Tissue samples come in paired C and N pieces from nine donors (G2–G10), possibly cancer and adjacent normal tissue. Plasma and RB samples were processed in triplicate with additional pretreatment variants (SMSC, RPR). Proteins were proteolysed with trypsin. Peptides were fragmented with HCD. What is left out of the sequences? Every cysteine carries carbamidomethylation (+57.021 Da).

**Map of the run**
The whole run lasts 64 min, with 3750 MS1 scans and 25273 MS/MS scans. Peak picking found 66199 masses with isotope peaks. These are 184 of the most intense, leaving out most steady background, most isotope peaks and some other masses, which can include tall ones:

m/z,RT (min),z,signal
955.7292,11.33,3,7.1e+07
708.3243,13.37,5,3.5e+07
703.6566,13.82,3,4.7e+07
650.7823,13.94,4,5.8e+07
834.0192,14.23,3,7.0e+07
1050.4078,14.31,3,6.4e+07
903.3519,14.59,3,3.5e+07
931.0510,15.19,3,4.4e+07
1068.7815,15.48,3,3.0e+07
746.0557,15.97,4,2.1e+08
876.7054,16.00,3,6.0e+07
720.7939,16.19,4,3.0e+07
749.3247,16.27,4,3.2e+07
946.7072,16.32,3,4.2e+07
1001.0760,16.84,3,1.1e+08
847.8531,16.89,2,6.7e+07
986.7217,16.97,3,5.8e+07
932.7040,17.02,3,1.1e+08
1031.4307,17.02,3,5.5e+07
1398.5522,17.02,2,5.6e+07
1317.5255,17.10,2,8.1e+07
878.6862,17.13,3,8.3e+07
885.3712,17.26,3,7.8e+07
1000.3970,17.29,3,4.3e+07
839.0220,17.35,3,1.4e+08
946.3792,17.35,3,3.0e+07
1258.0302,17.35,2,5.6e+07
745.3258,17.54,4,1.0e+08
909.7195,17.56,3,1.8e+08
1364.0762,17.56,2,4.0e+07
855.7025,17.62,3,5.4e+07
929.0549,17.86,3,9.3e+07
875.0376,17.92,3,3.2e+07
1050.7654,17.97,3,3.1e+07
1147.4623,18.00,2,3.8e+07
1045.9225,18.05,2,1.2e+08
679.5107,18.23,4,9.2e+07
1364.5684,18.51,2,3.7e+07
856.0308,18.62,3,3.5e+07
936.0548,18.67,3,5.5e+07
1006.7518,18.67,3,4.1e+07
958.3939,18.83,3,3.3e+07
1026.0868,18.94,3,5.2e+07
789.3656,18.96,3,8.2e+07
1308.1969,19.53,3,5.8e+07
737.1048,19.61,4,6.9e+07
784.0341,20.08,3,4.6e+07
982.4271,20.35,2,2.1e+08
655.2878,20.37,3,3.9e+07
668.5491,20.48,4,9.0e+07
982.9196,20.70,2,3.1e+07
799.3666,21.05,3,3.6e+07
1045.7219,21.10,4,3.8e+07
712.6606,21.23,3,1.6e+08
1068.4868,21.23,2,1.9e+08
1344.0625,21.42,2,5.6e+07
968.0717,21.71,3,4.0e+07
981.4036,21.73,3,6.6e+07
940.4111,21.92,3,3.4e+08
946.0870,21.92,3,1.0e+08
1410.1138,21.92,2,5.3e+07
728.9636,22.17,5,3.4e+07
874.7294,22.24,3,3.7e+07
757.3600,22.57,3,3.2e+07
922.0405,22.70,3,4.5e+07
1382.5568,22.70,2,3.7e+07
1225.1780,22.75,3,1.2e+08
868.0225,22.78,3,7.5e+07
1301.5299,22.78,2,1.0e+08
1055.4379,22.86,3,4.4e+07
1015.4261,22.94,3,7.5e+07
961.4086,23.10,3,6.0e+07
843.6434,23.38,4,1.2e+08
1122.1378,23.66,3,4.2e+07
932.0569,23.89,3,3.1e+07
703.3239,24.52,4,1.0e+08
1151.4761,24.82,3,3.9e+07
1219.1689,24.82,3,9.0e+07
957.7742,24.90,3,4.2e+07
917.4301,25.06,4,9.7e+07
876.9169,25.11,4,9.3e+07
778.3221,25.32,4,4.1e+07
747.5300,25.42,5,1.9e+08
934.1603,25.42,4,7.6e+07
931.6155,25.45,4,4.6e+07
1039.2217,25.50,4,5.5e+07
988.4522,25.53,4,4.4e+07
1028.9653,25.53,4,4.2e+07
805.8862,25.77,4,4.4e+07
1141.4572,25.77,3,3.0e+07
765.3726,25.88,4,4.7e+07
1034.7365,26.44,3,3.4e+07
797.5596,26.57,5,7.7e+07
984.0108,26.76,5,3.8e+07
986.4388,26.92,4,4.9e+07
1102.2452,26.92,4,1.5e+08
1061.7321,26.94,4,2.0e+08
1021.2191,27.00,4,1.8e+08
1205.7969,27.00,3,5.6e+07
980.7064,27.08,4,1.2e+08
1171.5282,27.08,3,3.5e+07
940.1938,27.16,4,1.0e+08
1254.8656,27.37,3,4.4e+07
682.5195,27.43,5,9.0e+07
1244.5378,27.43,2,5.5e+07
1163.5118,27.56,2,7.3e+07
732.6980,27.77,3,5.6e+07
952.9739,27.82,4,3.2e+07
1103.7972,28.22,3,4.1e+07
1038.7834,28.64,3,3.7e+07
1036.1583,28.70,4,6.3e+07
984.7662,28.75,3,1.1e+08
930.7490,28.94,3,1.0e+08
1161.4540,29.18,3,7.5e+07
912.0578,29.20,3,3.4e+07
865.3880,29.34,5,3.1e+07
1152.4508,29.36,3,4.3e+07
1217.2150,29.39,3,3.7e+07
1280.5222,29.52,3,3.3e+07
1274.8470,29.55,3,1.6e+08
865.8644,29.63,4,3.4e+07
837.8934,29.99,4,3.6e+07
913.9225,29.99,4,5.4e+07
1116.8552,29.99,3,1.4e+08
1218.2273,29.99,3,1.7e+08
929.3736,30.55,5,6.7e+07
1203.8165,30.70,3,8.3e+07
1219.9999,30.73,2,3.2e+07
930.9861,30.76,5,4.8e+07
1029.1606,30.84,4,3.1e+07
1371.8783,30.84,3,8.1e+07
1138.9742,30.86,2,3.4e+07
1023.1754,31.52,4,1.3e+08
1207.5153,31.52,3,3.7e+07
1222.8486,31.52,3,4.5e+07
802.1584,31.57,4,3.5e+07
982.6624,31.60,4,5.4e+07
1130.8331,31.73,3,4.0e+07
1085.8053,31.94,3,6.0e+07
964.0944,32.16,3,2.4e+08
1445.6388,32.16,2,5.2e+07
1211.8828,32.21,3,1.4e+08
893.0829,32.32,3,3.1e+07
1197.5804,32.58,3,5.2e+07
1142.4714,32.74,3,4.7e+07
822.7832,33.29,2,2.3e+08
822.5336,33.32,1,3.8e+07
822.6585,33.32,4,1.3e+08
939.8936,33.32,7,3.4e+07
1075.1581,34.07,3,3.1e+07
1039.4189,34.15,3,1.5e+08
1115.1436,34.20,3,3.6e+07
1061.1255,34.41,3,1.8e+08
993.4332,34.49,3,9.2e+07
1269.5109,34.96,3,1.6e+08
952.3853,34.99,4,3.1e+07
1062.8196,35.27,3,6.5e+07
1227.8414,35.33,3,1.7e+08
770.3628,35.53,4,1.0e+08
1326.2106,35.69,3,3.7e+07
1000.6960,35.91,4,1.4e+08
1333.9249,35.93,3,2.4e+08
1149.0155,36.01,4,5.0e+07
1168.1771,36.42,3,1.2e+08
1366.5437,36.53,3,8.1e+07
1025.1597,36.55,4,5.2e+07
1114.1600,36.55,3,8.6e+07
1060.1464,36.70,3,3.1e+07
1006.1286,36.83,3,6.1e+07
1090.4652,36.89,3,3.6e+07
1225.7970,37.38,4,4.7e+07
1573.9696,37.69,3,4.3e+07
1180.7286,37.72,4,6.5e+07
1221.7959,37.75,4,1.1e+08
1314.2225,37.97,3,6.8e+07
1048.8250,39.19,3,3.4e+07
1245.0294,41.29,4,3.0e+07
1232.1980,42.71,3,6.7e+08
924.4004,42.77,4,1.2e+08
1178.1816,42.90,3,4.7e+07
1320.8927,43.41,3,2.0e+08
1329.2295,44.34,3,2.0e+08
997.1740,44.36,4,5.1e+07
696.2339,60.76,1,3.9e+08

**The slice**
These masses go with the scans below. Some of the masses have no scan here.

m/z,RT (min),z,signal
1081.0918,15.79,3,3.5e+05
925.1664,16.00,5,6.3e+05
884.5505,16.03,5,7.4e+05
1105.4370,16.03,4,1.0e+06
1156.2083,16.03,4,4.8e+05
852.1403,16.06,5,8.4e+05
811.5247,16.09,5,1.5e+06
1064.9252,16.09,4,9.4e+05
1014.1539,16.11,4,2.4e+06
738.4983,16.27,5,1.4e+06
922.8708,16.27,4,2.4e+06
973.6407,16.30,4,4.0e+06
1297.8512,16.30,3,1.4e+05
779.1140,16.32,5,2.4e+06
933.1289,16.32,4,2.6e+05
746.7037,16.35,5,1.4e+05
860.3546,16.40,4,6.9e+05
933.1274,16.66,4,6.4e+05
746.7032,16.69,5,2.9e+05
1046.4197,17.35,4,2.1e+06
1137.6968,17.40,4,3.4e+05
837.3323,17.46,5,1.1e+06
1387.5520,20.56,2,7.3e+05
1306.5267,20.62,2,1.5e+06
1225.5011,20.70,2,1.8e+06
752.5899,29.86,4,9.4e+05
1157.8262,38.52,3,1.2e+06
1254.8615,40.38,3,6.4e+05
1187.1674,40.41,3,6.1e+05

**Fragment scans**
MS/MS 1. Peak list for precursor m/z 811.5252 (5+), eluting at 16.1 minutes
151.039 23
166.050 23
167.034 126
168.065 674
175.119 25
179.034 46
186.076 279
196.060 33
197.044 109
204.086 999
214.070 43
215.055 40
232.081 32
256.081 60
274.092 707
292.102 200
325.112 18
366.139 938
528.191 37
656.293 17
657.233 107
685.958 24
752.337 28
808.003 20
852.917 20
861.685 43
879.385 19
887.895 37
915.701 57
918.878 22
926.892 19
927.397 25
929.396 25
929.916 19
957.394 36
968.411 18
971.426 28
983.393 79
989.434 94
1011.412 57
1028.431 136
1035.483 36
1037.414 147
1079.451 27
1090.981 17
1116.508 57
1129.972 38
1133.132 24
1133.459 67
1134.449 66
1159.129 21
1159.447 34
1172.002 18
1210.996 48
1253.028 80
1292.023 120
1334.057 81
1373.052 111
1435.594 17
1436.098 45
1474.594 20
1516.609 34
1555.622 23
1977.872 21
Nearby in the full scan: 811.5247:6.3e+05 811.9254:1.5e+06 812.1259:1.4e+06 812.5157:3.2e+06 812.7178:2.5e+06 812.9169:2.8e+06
Fragment annotation: no ion series assigned
What it could be: unknown

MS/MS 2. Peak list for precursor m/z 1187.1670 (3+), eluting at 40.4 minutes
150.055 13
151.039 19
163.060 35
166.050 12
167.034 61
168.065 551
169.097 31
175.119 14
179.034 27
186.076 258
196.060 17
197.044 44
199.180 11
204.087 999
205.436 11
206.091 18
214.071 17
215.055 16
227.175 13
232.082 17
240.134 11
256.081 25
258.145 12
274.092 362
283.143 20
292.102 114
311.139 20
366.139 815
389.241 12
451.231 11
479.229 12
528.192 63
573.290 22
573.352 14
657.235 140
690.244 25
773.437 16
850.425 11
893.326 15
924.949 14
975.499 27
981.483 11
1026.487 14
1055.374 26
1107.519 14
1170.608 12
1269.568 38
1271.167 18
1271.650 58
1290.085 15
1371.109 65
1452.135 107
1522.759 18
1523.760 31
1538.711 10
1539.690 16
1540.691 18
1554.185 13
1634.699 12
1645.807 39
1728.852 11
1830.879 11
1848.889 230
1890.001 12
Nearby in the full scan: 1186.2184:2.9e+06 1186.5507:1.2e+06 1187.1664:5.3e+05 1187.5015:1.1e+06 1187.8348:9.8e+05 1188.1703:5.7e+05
Fragment annotation: 168.065 -> ox HexNAc-2H2O, 186.076 -> ox HexNAc-H2O, 199.180 -> int. LL-CO, 204.087 -> ox HexNAc, 227.175 -> int. LL, 258.145 -> y2-H2O, 274.092 -> ox NeuAc-H2O, 283.143 -> a2, 292.102 -> ox NeuAc, 311.139 -> b2, 366.139 -> ox HexHexNAc, 389.241 -> y3, 528.192 -> ox Hex2HexNAc, 573.352 -> y5, 657.235 -> ox HexHexNAcNeuAc, 773.437 -> y7, 924.949 -> Y1(2+), 975.499 -> y9, 1026.487 -> Y2(2+), 1107.519 -> Y3(2+), 1170.608 -> y11-H2O, 1269.568 -> Y5(2+), 1645.807 -> Y0, 1848.889 -> Y1
What it could be:
* YFFN(HexNAc4Hex5NeuAc1)VSDEAALLEK, highly likely

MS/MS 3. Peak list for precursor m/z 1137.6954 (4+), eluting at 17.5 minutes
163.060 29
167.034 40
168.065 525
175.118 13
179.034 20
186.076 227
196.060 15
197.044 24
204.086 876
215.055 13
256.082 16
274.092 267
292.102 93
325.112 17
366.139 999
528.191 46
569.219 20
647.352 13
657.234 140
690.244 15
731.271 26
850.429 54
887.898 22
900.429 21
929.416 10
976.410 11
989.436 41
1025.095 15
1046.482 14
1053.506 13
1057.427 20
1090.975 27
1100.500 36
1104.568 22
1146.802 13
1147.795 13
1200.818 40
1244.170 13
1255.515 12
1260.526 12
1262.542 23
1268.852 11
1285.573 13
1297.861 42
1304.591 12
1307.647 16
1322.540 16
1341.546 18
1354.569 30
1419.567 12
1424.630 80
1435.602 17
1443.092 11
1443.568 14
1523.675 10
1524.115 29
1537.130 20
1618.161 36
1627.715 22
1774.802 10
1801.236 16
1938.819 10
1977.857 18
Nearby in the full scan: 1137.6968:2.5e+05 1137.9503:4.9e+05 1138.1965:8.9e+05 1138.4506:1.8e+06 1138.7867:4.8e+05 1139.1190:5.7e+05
Fragment annotation: 168.065 -> ox HexNAc-2H2O, 175.118 -> y1, 186.076 -> ox HexNAc-H2O, 204.086 -> ox HexNAc, 274.092 -> ox NeuAc-H2O, 292.102 -> ox NeuAc, 366.139 -> ox HexHexNAc, 528.191 -> ox Hex2HexNAc, 657.234 -> ox HexHexNAcNeuAc, 887.898 -> Y0(2+), 989.436 -> Y1(2+), 1090.975 -> Y2(2+), 1285.573 -> y11, 1523.675 -> y13, 1774.802 -> Y0, 1977.857 -> Y1
What it could be:
* N(HexNAc6Hex6NeuAc2)HTHGACLVECPSHR, highly likely

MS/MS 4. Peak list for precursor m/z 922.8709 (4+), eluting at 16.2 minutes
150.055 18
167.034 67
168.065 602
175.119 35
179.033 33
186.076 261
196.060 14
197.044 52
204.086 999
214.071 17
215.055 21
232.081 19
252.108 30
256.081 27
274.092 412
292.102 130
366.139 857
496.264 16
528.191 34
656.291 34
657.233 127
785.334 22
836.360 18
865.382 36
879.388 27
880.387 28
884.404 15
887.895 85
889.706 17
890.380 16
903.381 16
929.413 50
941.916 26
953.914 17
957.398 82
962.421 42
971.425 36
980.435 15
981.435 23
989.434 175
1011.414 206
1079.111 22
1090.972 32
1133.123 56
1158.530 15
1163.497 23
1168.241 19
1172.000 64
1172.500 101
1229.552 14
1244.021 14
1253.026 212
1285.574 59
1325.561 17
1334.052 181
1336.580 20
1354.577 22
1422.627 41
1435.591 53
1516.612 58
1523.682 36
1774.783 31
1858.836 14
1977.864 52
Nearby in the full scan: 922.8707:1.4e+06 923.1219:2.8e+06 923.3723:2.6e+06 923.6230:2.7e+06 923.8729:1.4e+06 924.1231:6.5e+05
Fragment annotation: 168.065 -> ox HexNAc-2H2O, 175.119 -> y1, 186.076 -> ox HexNAc-H2O, 204.086 -> ox HexNAc, 252.108 -> b2, 274.092 -> ox NeuAc-H2O, 292.102 -> ox NeuAc, 366.139 -> ox HexHexNAc, 496.264 -> y4, 528.191 -> ox Hex2HexNAc, 656.291 -> y5, 657.233 -> ox HexHexNAcNeuAc, 785.334 -> y6, 884.404 -> y7, 887.895 -> Y0(2+), 889.706 -> Y5(3+), 989.434 -> Y1(2+), 1090.972 -> Y2(2+), 1172.000 -> Y3(2+), 1172.500 -> Y3(2+) iso1, 1253.026 -> Y4(2+), 1285.574 -> y11, 1334.052 -> Y5(2+), 1422.627 -> y12, 1523.682 -> y13, 1774.783 -> Y0, 1977.864 -> Y1
What it could be:
* N(HexNAc4Hex5NeuAc1)HTHGACLVECPSHR, highly likely

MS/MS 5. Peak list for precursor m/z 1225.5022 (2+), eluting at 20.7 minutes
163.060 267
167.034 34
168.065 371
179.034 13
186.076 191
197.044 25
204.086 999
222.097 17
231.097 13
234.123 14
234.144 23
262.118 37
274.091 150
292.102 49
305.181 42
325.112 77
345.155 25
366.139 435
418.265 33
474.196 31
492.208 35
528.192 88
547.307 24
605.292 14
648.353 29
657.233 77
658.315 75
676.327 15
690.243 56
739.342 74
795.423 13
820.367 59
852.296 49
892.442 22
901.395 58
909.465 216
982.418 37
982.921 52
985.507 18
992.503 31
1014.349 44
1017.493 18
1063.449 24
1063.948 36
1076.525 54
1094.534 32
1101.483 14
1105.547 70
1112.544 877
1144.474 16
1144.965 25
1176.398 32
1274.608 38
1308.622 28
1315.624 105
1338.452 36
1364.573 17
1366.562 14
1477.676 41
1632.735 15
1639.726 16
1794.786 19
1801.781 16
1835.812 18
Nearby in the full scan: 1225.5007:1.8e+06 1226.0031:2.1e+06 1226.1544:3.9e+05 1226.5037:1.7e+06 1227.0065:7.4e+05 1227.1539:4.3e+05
Fragment annotation: 168.065 -> ox HexNAc-2H2O, 186.076 -> ox HexNAc-H2O, 204.086 -> ox HexNAc, 231.097 -> int. TE, 234.123 -> a2, 234.144 -> y2, 262.118 -> b2, 305.181 -> y3, 345.155 -> b3-H2O, 366.139 -> ox HexHexNAc, 418.265 -> y4, 474.196 -> b4-H2O, 492.208 -> b4, 528.192 -> ox Hex2HexNAc, 547.307 -> y5, 605.292 -> b5, 648.353 -> y6, 658.315 -> b6-H2O, 676.327 -> b6, 739.342 -> Y3(2+), 795.423 -> y7, 820.367 -> Y4(2+), 901.395 -> Y5(2+), 909.465 -> Y0, 1112.544 -> Y1, 1315.624 -> Y2, 1477.676 -> Y3, 1639.726 -> Y4, 1801.781 -> Y5
What it could be:
* NFTEIASK plus an N-glycan near 1541 Da; its composition is open, highly likely

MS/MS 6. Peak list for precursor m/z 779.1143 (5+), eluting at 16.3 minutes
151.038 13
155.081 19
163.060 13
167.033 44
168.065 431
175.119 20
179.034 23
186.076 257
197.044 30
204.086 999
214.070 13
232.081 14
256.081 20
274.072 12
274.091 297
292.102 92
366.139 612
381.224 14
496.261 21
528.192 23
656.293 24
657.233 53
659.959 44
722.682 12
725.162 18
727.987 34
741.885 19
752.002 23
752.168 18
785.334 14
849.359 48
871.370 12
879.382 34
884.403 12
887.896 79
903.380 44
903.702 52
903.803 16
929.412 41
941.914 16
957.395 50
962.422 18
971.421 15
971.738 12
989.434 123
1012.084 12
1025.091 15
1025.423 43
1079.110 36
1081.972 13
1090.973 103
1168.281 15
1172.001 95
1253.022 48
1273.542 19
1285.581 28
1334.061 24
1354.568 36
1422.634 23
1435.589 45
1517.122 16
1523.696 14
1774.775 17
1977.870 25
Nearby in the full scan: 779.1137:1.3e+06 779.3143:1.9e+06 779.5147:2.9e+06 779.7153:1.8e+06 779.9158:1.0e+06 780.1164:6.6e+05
Fragment annotation: 168.065 -> ox HexNAc-2H2O, 175.119 -> y1, 186.076 -> ox HexNAc-H2O, 204.086 -> ox HexNAc, 274.091 -> ox NeuAc-H2O, 292.102 -> ox NeuAc, 366.139 -> ox HexHexNAc, 496.261 -> y4, 528.192 -> ox Hex2HexNAc, 656.293 -> y5, 657.233 -> ox HexHexNAcNeuAc, 659.959 -> Y1(3+), 785.334 -> y6, 884.403 -> y7, 887.896 -> Y0(2+), 989.434 -> Y1(2+), 1090.973 -> Y2(2+), 1172.001 -> Y3(2+), 1253.022 -> Y4(2+), 1285.581 -> y11, 1334.061 -> Y5(2+), 1422.634 -> y12, 1774.775 -> Y0, 1977.870 -> Y1
What it could be:
* N(HexNAc5Hex5NeuAc1)HTHGACLVECPSHR, highly likely

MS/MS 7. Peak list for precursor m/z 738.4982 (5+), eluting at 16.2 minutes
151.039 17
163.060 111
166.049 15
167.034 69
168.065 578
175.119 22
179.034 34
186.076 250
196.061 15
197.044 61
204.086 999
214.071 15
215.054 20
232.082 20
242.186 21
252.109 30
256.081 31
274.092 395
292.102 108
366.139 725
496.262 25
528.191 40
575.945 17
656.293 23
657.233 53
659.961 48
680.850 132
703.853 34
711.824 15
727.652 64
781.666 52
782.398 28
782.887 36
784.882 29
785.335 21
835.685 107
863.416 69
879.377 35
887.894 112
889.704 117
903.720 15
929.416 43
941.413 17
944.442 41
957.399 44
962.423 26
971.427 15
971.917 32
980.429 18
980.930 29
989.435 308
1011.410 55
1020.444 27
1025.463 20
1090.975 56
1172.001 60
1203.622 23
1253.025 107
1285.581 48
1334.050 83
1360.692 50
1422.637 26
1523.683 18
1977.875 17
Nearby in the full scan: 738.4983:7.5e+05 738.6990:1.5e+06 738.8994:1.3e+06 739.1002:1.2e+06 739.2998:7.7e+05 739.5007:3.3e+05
Fragment annotation: 168.065 -> ox HexNAc-2H2O, 175.119 -> y1, 186.076 -> ox HexNAc-H2O, 204.086 -> ox HexNAc, 252.109 -> b2, 274.092 -> ox NeuAc-H2O, 292.102 -> ox NeuAc, 366.139 -> ox HexHexNAc, 496.262 -> y4, 528.191 -> ox Hex2HexNAc, 656.293 -> y5, 657.233 -> ox HexHexNAcNeuAc, 659.961 -> Y1(3+), 711.824 -> y12(2+), 727.652 -> Y2(3+), 781.666 -> Y3(3+), 785.335 -> y6, 835.685 -> Y4(3+), 887.894 -> Y0(2+), 889.704 -> Y5(3+), 989.435 -> Y1(2+), 1090.975 -> Y2(2+), 1172.001 -> Y3(2+), 1253.025 -> Y4(2+), 1285.581 -> y11, 1334.050 -> Y5(2+), 1422.637 -> y12, 1523.683 -> y13, 1977.875 -> Y1
What it could be:
* N(HexNAc4Hex5NeuAc1)HTHGACLVECPSHR, highly likely

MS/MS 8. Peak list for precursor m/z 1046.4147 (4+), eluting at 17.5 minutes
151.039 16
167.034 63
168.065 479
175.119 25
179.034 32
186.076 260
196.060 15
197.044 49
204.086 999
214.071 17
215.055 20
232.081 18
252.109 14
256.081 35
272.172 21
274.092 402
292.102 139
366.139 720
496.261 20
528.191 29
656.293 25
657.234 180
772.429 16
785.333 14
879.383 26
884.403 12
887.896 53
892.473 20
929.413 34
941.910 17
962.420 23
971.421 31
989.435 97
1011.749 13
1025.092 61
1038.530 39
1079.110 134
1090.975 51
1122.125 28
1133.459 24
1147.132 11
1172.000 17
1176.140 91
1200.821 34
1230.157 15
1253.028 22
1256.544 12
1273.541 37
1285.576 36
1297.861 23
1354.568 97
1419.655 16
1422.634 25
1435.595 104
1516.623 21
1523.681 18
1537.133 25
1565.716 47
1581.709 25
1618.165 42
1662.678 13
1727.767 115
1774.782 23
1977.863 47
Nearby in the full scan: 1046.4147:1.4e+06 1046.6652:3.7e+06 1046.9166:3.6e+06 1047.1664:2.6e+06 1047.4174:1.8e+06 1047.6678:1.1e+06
Fragment annotation: 168.065 -> ox HexNAc-2H2O, 175.119 -> y1, 186.076 -> ox HexNAc-H2O, 204.086 -> ox HexNAc, 252.109 -> b2, 274.092 -> ox NeuAc-H2O, 292.102 -> ox NeuAc, 366.139 -> ox HexHexNAc, 496.261 -> y4, 528.191 -> ox Hex2HexNAc, 656.293 -> y5, 657.234 -> ox HexHexNAcNeuAc, 785.333 -> y6, 884.403 -> y7, 887.896 -> Y0(2+), 989.435 -> Y1(2+), 1090.975 -> Y2(2+), 1172.000 -> Y3(2+), 1253.028 -> Y4(2+), 1285.576 -> y11, 1422.634 -> y12, 1523.681 -> y13, 1774.782 -> Y0, 1977.863 -> Y1
What it could be:
* N(HexNAc5Hex5NeuAc2)HTHGACLVECPSHR, highly likely

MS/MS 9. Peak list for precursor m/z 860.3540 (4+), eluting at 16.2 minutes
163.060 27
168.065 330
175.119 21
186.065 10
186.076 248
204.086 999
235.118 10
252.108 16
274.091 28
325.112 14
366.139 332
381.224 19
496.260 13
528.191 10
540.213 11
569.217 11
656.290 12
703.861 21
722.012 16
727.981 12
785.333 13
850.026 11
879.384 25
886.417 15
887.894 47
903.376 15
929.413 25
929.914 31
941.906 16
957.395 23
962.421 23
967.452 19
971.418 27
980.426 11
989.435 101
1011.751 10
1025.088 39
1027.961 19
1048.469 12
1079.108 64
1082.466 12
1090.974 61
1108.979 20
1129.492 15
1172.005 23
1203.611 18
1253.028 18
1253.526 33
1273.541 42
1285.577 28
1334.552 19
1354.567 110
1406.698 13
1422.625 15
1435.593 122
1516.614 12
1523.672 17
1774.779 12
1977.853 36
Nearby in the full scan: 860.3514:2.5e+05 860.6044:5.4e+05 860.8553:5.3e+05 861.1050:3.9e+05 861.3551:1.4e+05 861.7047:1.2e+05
Fragment annotation: 168.065 -> ox HexNAc-2H2O, 175.119 -> y1, 186.076 -> ox HexNAc-H2O, 204.086 -> ox HexNAc, 252.108 -> b2, 366.139 -> ox HexHexNAc, 496.260 -> y4, 528.191 -> ox Hex2HexNAc, 656.290 -> y5, 785.333 -> y6, 887.894 -> Y0(2+), 989.435 -> Y1(2+), 1090.974 -> Y2(2+), 1172.005 -> Y3(2+), 1253.028 -> Y4(2+), 1253.526 -> Y4(2+) iso1, 1285.577 -> y11, 1422.625 -> y12, 1523.672 -> y13, 1774.779 -> Y0, 1977.853 -> Y1
What it could be:
* N(HexNAc5Hex4)HTHGACLVECPSHR, highly likely

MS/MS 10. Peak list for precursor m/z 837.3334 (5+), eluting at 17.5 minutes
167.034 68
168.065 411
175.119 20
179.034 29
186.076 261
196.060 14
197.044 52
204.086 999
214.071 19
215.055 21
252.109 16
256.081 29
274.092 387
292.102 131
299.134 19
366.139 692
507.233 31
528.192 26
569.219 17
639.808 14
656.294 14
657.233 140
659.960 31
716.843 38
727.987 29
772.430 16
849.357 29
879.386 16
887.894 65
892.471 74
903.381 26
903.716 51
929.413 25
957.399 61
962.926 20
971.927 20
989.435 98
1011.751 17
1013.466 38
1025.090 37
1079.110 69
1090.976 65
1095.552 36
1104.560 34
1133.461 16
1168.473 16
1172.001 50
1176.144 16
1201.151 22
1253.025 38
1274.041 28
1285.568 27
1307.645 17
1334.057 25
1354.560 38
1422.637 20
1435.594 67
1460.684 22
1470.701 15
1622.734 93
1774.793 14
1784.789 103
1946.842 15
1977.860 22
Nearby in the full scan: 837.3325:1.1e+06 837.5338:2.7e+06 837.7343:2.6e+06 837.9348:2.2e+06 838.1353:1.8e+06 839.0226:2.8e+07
Fragment annotation: 168.065 -> ox HexNAc-2H2O, 175.119 -> y1, 186.076 -> ox HexNAc-H2O, 204.086 -> ox HexNAc, 252.109 -> b2, 274.092 -> ox NeuAc-H2O, 292.102 -> ox NeuAc, 366.139 -> ox HexHexNAc, 528.192 -> ox Hex2HexNAc, 656.294 -> y5, 657.233 -> ox HexHexNAcNeuAc, 659.960 -> Y1(3+), 887.894 -> Y0(2+), 989.435 -> Y1(2+), 1090.976 -> Y2(2+), 1172.001 -> Y3(2+), 1253.025 -> Y4(2+), 1285.568 -> y11, 1334.057 -> Y5(2+), 1422.637 -> y12, 1774.793 -> Y0, 1977.860 -> Y1
What it could be:
* N(HexNAc5Hex5NeuAc2)HTHGACLVECPSHR, highly likely

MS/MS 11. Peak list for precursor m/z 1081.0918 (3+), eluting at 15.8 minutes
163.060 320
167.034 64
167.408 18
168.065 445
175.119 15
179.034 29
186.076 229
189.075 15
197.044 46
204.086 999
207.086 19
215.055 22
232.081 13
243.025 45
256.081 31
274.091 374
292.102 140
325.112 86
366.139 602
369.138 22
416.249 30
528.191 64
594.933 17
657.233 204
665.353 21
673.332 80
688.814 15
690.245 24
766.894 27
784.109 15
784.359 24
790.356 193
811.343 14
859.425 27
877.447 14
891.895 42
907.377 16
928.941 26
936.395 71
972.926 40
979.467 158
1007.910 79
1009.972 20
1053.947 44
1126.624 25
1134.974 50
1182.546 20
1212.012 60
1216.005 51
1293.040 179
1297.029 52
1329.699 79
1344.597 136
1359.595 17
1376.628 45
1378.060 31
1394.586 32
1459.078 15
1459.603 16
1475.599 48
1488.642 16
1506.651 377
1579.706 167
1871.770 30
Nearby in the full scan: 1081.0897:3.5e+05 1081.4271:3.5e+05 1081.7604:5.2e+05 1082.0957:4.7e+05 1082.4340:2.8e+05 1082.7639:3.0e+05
Fragment annotation: no ion series assigned
What it could be: no peptide assigned

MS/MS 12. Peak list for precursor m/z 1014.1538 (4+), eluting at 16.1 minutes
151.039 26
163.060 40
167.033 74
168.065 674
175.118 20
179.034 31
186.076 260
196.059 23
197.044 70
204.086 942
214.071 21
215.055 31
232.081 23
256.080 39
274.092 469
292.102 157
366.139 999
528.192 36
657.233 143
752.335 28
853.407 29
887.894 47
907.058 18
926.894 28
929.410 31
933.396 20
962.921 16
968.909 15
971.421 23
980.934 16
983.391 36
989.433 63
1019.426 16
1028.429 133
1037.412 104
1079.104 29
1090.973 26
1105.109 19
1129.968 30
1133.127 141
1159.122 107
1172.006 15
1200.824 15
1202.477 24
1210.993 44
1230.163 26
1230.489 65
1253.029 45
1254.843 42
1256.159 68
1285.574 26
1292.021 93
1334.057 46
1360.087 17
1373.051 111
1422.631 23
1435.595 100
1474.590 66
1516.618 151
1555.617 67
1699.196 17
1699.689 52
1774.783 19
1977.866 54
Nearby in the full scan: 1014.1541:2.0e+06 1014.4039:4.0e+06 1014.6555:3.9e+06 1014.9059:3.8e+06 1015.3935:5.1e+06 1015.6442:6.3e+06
Fragment annotation: 168.065 -> ox HexNAc-2H2O, 175.118 -> y1, 186.076 -> ox HexNAc-H2O, 204.086 -> ox HexNAc, 274.092 -> ox NeuAc-H2O, 292.102 -> ox NeuAc, 366.139 -> ox HexHexNAc, 528.192 -> ox Hex2HexNAc, 657.233 -> ox HexHexNAcNeuAc, 887.894 -> Y0(2+), 989.433 -> Y1(2+), 1090.973 -> Y2(2+), 1172.006 -> Y3(2+), 1253.029 -> Y4(2+), 1285.574 -> y11, 1334.057 -> Y5(2+), 1422.631 -> y12, 1774.783 -> Y0, 1977.866 -> Y1
What it could be:
* N(HexNAc5Hex6NeuAc1)HTHGACLVECPSHR, highly likely

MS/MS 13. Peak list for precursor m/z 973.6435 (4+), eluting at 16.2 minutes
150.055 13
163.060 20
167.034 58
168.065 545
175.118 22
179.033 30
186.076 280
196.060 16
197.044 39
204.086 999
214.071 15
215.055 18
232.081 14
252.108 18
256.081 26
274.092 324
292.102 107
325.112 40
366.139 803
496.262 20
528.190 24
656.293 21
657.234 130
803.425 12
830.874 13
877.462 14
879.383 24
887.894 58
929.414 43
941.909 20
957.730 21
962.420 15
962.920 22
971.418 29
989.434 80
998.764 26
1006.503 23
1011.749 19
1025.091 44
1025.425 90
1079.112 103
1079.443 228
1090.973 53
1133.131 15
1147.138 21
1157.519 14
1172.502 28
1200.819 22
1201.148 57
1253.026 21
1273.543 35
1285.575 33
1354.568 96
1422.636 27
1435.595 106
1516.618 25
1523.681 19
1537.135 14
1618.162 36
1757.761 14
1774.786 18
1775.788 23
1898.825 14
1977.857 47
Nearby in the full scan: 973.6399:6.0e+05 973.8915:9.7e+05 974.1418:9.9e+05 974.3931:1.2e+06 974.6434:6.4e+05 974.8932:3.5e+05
Fragment annotation: 168.065 -> ox HexNAc-2H2O, 175.118 -> y1, 186.076 -> ox HexNAc-H2O, 204.086 -> ox HexNAc, 252.108 -> b2, 274.092 -> ox NeuAc-H2O, 292.102 -> ox NeuAc, 366.139 -> ox HexHexNAc, 496.262 -> y4, 528.190 -> ox Hex2HexNAc, 656.293 -> y5, 657.234 -> ox HexHexNAcNeuAc, 830.874 -> y14(2+), 887.894 -> Y0(2+), 989.434 -> Y1(2+), 1090.973 -> Y2(2+), 1157.519 -> y9, 1253.026 -> Y4(2+), 1285.575 -> y11, 1422.636 -> y12, 1523.681 -> y13, 1774.786 -> Y0, 1775.788 -> Y0 iso1, 1977.857 -> Y1
What it could be:
* N(HexNAc5Hex5NeuAc1)HTHGACLVECPSHR, highly likely

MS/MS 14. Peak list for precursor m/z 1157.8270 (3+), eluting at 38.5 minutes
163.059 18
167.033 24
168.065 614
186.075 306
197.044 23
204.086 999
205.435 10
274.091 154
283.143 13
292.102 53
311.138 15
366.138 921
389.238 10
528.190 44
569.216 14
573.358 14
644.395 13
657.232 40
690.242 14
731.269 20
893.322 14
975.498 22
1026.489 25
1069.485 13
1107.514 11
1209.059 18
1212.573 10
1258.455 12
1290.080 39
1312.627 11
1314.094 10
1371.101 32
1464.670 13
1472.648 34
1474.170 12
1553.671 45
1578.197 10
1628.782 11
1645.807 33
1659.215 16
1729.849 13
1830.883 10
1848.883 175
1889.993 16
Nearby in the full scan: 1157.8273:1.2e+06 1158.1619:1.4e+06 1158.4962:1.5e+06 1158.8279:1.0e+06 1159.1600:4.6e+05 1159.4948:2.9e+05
Fragment annotation: 168.065 -> ox HexNAc-2H2O, 186.075 -> ox HexNAc-H2O, 204.086 -> ox HexNAc, 283.143 -> a2, 311.138 -> b2, 366.138 -> ox HexHexNAc, 389.238 -> y3, 528.190 -> ox Hex2HexNAc, 573.358 -> y5, 644.395 -> y6, 975.498 -> y9, 1026.489 -> Y2(2+), 1107.514 -> Y3(2+), 1645.807 -> Y0, 1848.883 -> Y1
What it could be:
* YFFNVSDEAALLEK plus an N-glycan near 1826 Da; its composition is open, highly likely

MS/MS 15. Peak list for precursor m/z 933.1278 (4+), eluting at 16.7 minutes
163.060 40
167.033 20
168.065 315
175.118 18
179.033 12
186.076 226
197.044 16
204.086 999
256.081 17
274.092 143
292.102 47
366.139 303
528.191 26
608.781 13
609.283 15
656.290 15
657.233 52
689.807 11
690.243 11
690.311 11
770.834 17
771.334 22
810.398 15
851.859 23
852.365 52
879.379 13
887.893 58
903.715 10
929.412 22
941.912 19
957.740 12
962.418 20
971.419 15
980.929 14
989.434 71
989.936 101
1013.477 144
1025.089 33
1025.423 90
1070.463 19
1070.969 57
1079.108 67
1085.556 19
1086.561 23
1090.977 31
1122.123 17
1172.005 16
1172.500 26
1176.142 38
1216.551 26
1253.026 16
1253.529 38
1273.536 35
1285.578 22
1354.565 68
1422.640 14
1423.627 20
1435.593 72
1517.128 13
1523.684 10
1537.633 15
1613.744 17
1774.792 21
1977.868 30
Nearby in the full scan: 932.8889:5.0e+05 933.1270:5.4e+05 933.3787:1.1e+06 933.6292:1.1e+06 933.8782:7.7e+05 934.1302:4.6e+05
Fragment annotation: 168.065 -> ox HexNAc-2H2O, 175.118 -> y1, 186.076 -> ox HexNAc-H2O, 204.086 -> ox HexNAc, 274.092 -> ox NeuAc-H2O, 292.102 -> ox NeuAc, 366.139 -> ox HexHexNAc, 528.191 -> ox Hex2HexNAc, 656.290 -> y5, 657.233 -> ox HexHexNAcNeuAc, 887.893 -> Y0(2+), 989.434 -> Y1(2+), 989.936 -> Y1(2+) iso1, 1090.977 -> Y2(2+), 1172.005 -> Y3(2+), 1172.500 -> Y3(2+) iso1, 1253.026 -> Y4(2+), 1253.529 -> Y4(2+) iso1, 1285.578 -> y11, 1422.640 -> y12, 1523.684 -> y13, 1774.792 -> Y0, 1977.868 -> Y1
What it could be:
* N(HexNAc5Hex4NeuAc1)HTHGACLVECPSHR, highly likely

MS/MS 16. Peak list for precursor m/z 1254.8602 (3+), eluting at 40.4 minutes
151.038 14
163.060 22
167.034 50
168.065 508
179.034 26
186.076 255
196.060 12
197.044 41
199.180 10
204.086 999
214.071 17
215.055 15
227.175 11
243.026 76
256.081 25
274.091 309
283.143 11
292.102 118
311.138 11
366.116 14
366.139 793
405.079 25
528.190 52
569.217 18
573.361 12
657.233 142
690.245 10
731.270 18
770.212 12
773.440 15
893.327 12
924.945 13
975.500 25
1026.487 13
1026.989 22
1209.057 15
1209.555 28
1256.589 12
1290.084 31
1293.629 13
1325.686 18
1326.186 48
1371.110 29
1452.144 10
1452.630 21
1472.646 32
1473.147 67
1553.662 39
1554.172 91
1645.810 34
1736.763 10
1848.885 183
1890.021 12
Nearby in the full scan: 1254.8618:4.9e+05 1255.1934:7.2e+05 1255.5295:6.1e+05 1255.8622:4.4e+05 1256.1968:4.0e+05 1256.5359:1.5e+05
Fragment annotation: 168.065 -> ox HexNAc-2H2O, 186.076 -> ox HexNAc-H2O, 199.180 -> int. LL-CO, 204.086 -> ox HexNAc, 227.175 -> int. LL, 274.091 -> ox NeuAc-H2O, 283.143 -> a2, 292.102 -> ox NeuAc, 311.138 -> b2, 366.139 -> ox HexHexNAc, 528.190 -> ox Hex2HexNAc, 573.361 -> y5, 657.233 -> ox HexHexNAcNeuAc, 773.440 -> y7, 924.945 -> Y1(2+), 975.500 -> y9, 1026.487 -> Y2(2+), 1026.989 -> Y2(2+) iso1, 1645.810 -> Y0, 1848.885 -> Y1
What it could be:
* YFFN(HexNAc5Hex5NeuAc1)VSDEAALLEK, highly likely

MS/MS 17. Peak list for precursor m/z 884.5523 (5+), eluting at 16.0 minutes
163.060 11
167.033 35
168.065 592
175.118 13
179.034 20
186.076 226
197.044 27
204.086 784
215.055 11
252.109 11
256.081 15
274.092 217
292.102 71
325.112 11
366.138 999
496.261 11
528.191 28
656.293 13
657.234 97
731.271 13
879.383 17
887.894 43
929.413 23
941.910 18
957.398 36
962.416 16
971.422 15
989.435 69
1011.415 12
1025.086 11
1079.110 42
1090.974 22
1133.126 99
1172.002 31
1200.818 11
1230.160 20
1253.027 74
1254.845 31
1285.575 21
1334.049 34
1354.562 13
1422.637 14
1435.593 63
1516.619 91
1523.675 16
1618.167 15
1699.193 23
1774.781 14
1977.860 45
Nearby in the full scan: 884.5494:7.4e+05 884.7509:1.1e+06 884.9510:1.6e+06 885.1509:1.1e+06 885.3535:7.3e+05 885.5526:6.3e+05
Fragment annotation: 168.065 -> ox HexNAc-2H2O, 175.118 -> y1, 186.076 -> ox HexNAc-H2O, 204.086 -> ox HexNAc, 252.109 -> b2, 274.092 -> ox NeuAc-H2O, 292.102 -> ox NeuAc, 366.138 -> ox HexHexNAc, 496.261 -> y4, 528.191 -> ox Hex2HexNAc, 656.293 -> y5, 657.234 -> ox HexHexNAcNeuAc, 887.894 -> Y0(2+), 989.435 -> Y1(2+), 1090.974 -> Y2(2+), 1172.002 -> Y3(2+), 1253.027 -> Y4(2+), 1285.575 -> y11, 1334.049 -> Y5(2+), 1422.637 -> y12, 1523.675 -> y13, 1774.781 -> Y0, 1977.860 -> Y1
What it could be:
* N(HexNAc6Hex7NeuAc1)HTHGACLVECPSHR, highly likely

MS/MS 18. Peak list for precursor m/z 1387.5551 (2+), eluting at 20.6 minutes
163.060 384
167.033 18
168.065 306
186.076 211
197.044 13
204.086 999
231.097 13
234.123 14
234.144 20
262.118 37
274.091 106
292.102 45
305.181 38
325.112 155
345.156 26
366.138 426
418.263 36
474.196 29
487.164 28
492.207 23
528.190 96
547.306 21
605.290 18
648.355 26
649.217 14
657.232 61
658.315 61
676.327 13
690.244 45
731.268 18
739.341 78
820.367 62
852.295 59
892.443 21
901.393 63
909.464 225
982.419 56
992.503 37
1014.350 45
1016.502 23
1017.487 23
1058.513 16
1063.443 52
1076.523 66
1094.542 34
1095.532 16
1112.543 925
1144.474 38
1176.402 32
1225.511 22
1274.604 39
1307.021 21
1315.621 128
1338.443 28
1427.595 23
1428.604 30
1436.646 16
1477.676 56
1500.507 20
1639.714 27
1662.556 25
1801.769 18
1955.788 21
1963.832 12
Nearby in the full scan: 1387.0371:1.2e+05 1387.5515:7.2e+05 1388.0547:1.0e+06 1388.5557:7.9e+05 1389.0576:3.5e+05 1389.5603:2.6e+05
Fragment annotation: 168.065 -> ox HexNAc-2H2O, 186.076 -> ox HexNAc-H2O, 204.086 -> ox HexNAc, 231.097 -> int. TE, 234.123 -> a2, 234.144 -> y2, 262.118 -> b2, 305.181 -> y3, 345.156 -> b3-H2O, 366.138 -> ox HexHexNAc, 418.263 -> y4, 474.196 -> b4-H2O, 492.207 -> b4, 528.190 -> ox Hex2HexNAc, 547.306 -> y5, 605.290 -> b5, 648.355 -> y6, 658.315 -> b6-H2O, 676.327 -> b6, 739.341 -> Y3(2+), 820.367 -> Y4(2+), 901.393 -> Y5(2+), 909.464 -> Y0, 1112.543 -> Y1, 1315.621 -> Y2, 1477.676 -> Y3, 1639.714 -> Y4, 1801.769 -> Y5
What it could be:
* NFTEIASK, glycosylated (about 1865 Da of glycan, composition uncertain), highly likely

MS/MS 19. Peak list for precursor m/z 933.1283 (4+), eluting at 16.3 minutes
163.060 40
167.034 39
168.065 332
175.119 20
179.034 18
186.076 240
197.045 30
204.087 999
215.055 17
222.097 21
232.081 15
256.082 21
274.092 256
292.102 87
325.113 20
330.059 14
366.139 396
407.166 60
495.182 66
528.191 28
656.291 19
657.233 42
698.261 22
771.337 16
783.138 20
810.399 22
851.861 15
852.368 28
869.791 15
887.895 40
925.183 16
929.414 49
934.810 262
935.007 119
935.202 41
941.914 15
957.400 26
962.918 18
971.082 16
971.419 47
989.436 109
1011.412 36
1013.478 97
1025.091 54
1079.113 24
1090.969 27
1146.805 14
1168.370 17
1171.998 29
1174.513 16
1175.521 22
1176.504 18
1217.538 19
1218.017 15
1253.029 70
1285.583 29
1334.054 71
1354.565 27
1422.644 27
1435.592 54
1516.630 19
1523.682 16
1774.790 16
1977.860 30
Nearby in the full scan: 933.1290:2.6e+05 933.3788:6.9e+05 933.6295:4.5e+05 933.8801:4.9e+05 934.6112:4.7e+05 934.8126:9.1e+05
Fragment annotation: 168.065 -> ox HexNAc-2H2O, 175.119 -> y1, 186.076 -> ox HexNAc-H2O, 204.087 -> ox HexNAc, 274.092 -> ox NeuAc-H2O, 292.102 -> ox NeuAc, 366.139 -> ox HexHexNAc, 528.191 -> ox Hex2HexNAc, 656.291 -> y5, 657.233 -> ox HexHexNAcNeuAc, 887.895 -> Y0(2+), 989.436 -> Y1(2+), 1090.969 -> Y2(2+), 1171.998 -> Y3(2+), 1253.029 -> Y4(2+), 1285.583 -> y11, 1334.054 -> Y5(2+), 1422.644 -> y12, 1523.682 -> y13, 1774.790 -> Y0, 1977.860 -> Y1
What it could be:
* N(HexNAc5Hex4NeuAc1)HTHGACLVECPSHR, highly likely

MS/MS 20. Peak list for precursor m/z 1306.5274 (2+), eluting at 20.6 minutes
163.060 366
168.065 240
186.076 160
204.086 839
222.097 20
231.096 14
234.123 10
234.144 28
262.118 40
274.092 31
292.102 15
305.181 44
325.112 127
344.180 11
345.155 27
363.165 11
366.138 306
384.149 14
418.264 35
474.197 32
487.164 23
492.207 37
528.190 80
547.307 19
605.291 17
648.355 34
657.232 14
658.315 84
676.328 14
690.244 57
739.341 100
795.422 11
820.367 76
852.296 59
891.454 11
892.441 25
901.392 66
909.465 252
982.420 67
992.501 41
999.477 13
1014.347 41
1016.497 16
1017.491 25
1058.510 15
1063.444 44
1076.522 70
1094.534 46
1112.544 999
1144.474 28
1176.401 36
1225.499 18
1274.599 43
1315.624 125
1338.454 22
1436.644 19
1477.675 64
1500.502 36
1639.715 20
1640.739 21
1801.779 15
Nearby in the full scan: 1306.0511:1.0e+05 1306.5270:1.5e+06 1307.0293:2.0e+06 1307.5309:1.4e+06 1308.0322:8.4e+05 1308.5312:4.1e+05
Fragment annotation: 168.065 -> ox HexNAc-2H2O, 186.076 -> ox HexNAc-H2O, 204.086 -> ox HexNAc, 231.096 -> int. TE, 234.123 -> a2, 234.144 -> y2, 262.118 -> b2, 305.181 -> y3, 344.180 -> int. TEI, 345.155 -> b3-H2O, 363.165 -> b3, 366.138 -> ox HexHexNAc, 418.264 -> y4, 474.197 -> b4-H2O, 492.207 -> b4, 528.190 -> ox Hex2HexNAc, 547.307 -> y5, 605.291 -> b5, 648.355 -> y6, 658.315 -> b6-H2O, 676.328 -> b6, 739.341 -> Y3(2+), 795.422 -> y7, 820.367 -> Y4(2+), 901.392 -> Y5(2+), 909.465 -> Y0, 1112.544 -> Y1, 1315.624 -> Y2, 1477.675 -> Y3, 1639.715 -> Y4, 1801.779 -> Y5
What it could be:
* NFTEIASK, glycosylated (about 1703 Da of glycan, composition uncertain), highly likely

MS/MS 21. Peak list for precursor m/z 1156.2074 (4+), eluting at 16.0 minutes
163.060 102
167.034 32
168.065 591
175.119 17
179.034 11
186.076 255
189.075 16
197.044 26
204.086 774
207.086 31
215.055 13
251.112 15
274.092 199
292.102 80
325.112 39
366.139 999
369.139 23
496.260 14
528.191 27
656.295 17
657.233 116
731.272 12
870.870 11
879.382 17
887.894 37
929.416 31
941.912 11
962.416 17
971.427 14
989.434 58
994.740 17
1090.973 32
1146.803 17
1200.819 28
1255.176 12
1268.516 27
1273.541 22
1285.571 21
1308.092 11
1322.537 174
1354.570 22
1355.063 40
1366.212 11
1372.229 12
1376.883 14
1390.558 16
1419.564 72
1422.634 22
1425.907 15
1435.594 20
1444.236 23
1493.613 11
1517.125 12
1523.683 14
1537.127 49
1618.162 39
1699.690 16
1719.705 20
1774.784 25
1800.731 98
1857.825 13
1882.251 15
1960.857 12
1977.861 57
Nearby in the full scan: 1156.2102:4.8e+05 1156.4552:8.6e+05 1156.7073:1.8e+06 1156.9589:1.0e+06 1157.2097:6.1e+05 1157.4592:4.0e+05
Fragment annotation: 168.065 -> ox HexNAc-2H2O, 175.119 -> y1, 186.076 -> ox HexNAc-H2O, 204.086 -> ox HexNAc, 274.092 -> ox NeuAc-H2O, 292.102 -> ox NeuAc, 366.139 -> ox HexHexNAc, 496.260 -> y4, 528.191 -> ox Hex2HexNAc, 656.295 -> y5, 657.233 -> ox HexHexNAcNeuAc, 887.894 -> Y0(2+), 989.434 -> Y1(2+), 1090.973 -> Y2(2+), 1285.571 -> y11, 1422.634 -> y12, 1523.683 -> y13, 1774.784 -> Y0, 1977.861 -> Y1
What it could be:
* N(HexNAc7Hex7NeuAc1)HTHGACLVECPSHR, highly likely

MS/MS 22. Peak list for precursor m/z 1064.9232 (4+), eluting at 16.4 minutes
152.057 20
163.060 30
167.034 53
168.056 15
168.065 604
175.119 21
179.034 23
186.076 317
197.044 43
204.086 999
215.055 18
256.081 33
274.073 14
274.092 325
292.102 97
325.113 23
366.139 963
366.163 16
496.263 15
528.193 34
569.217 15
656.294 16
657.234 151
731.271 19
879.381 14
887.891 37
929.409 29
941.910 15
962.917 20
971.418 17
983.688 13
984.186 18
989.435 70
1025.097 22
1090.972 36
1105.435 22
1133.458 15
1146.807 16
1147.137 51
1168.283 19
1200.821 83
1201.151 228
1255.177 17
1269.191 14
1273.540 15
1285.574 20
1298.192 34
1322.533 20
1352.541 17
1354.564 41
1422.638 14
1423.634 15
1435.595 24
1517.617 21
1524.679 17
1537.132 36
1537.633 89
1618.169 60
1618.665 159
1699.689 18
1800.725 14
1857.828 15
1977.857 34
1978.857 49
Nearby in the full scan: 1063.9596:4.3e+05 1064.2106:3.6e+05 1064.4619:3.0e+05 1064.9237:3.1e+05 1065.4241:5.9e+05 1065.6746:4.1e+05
Fragment annotation: 168.065 -> ox HexNAc-2H2O, 175.119 -> y1, 186.076 -> ox HexNAc-H2O, 204.086 -> ox HexNAc, 274.092 -> ox NeuAc-H2O, 292.102 -> ox NeuAc, 366.139 -> ox HexHexNAc, 496.263 -> y4, 528.193 -> ox Hex2HexNAc, 656.294 -> y5, 657.234 -> ox HexHexNAcNeuAc, 887.891 -> Y0(2+), 989.435 -> Y1(2+), 1090.972 -> Y2(2+), 1285.574 -> y11, 1422.638 -> y12, 1423.634 -> y12 iso1, 1977.857 -> Y1, 1978.857 -> Y1 iso1
What it could be:
* N(HexNAc6Hex6NeuAc1)HTHGACLVECPSHR, highly likely

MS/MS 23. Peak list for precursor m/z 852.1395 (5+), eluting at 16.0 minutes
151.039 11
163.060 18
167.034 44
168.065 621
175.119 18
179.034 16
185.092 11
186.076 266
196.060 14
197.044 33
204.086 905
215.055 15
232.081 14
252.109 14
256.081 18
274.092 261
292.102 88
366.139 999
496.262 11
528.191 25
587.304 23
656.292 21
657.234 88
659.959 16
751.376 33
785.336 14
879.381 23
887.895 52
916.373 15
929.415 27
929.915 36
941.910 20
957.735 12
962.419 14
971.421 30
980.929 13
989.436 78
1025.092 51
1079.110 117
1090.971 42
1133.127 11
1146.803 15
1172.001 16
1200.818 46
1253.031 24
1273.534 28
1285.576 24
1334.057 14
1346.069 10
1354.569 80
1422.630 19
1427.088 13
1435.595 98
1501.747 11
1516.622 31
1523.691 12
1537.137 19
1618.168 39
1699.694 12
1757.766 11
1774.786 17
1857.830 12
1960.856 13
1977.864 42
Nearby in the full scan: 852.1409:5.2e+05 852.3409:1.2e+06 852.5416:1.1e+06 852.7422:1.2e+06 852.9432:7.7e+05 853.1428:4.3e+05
Fragment annotation: 168.065 -> ox HexNAc-2H2O, 175.119 -> y1, 185.092 -> int. PS, 186.076 -> ox HexNAc-H2O, 204.086 -> ox HexNAc, 252.109 -> b2, 274.092 -> ox NeuAc-H2O, 292.102 -> ox NeuAc, 366.139 -> ox HexHexNAc, 496.262 -> y4, 528.191 -> ox Hex2HexNAc, 656.292 -> y5, 657.234 -> ox HexHexNAcNeuAc, 659.959 -> Y1(3+), 785.336 -> y6, 887.895 -> Y0(2+), 989.436 -> Y1(2+), 1090.971 -> Y2(2+), 1172.001 -> Y3(2+), 1253.031 -> Y4(2+), 1285.576 -> y11, 1334.057 -> Y5(2+), 1422.630 -> y12, 1523.691 -> y13, 1774.786 -> Y0, 1977.864 -> Y1
What it could be:
* N(HexNAc6Hex6NeuAc1)HTHGACLVECPSHR, highly likely

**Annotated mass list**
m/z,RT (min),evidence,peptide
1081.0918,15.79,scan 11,no label
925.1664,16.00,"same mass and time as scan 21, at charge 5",N(HexNAc7Hex7NeuAc1)HTHGACLVECPSHR
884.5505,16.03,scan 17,N(HexNAc6Hex7NeuAc1)HTHGACLVECPSHR
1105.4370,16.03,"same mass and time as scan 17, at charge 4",N(HexNAc6Hex7NeuAc1)HTHGACLVECPSHR
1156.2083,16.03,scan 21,N(HexNAc7Hex7NeuAc1)HTHGACLVECPSHR
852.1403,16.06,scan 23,N(HexNAc6Hex6NeuAc1)HTHGACLVECPSHR
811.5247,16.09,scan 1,no label
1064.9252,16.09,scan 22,N(HexNAc6Hex6NeuAc1)HTHGACLVECPSHR
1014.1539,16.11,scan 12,N(HexNAc5Hex6NeuAc1)HTHGACLVECPSHR
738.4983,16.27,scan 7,N(HexNAc4Hex5NeuAc1)HTHGACLVECPSHR
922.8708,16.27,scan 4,N(HexNAc4Hex5NeuAc1)HTHGACLVECPSHR
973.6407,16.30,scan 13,N(HexNAc5Hex5NeuAc1)HTHGACLVECPSHR
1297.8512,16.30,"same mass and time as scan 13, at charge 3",N(HexNAc5Hex5NeuAc1)HTHGACLVECPSHR
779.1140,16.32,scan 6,N(HexNAc5Hex5NeuAc1)HTHGACLVECPSHR
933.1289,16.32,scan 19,N(HexNAc5Hex4NeuAc1)HTHGACLVECPSHR
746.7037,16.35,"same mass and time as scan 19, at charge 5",N(HexNAc5Hex4NeuAc1)HTHGACLVECPSHR
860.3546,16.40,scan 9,N(HexNAc5Hex4)HTHGACLVECPSHR
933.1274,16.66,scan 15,N(HexNAc5Hex4NeuAc1)HTHGACLVECPSHR
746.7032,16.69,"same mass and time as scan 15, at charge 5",N(HexNAc5Hex4NeuAc1)HTHGACLVECPSHR
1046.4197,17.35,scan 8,N(HexNAc5Hex5NeuAc2)HTHGACLVECPSHR
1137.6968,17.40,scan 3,N(HexNAc6Hex6NeuAc2)HTHGACLVECPSHR
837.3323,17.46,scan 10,N(HexNAc5Hex5NeuAc2)HTHGACLVECPSHR
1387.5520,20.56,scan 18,"NFTEIASK with an N-glycan of about 1865 Da, composition not settled"
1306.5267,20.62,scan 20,"NFTEIASK, glycosylated (about 1703 Da of glycan, composition uncertain)"
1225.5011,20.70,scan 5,NFTEIASK plus an N-glycan near 1541 Da; its composition is open
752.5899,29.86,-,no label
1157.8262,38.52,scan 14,YFFNVSDEAALLEK plus an N-glycan near 1826 Da; its composition is open
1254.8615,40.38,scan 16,YFFN(HexNAc5Hex5NeuAc1)VSDEAALLEK
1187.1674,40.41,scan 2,YFFN(HexNAc4Hex5NeuAc1)VSDEAALLEK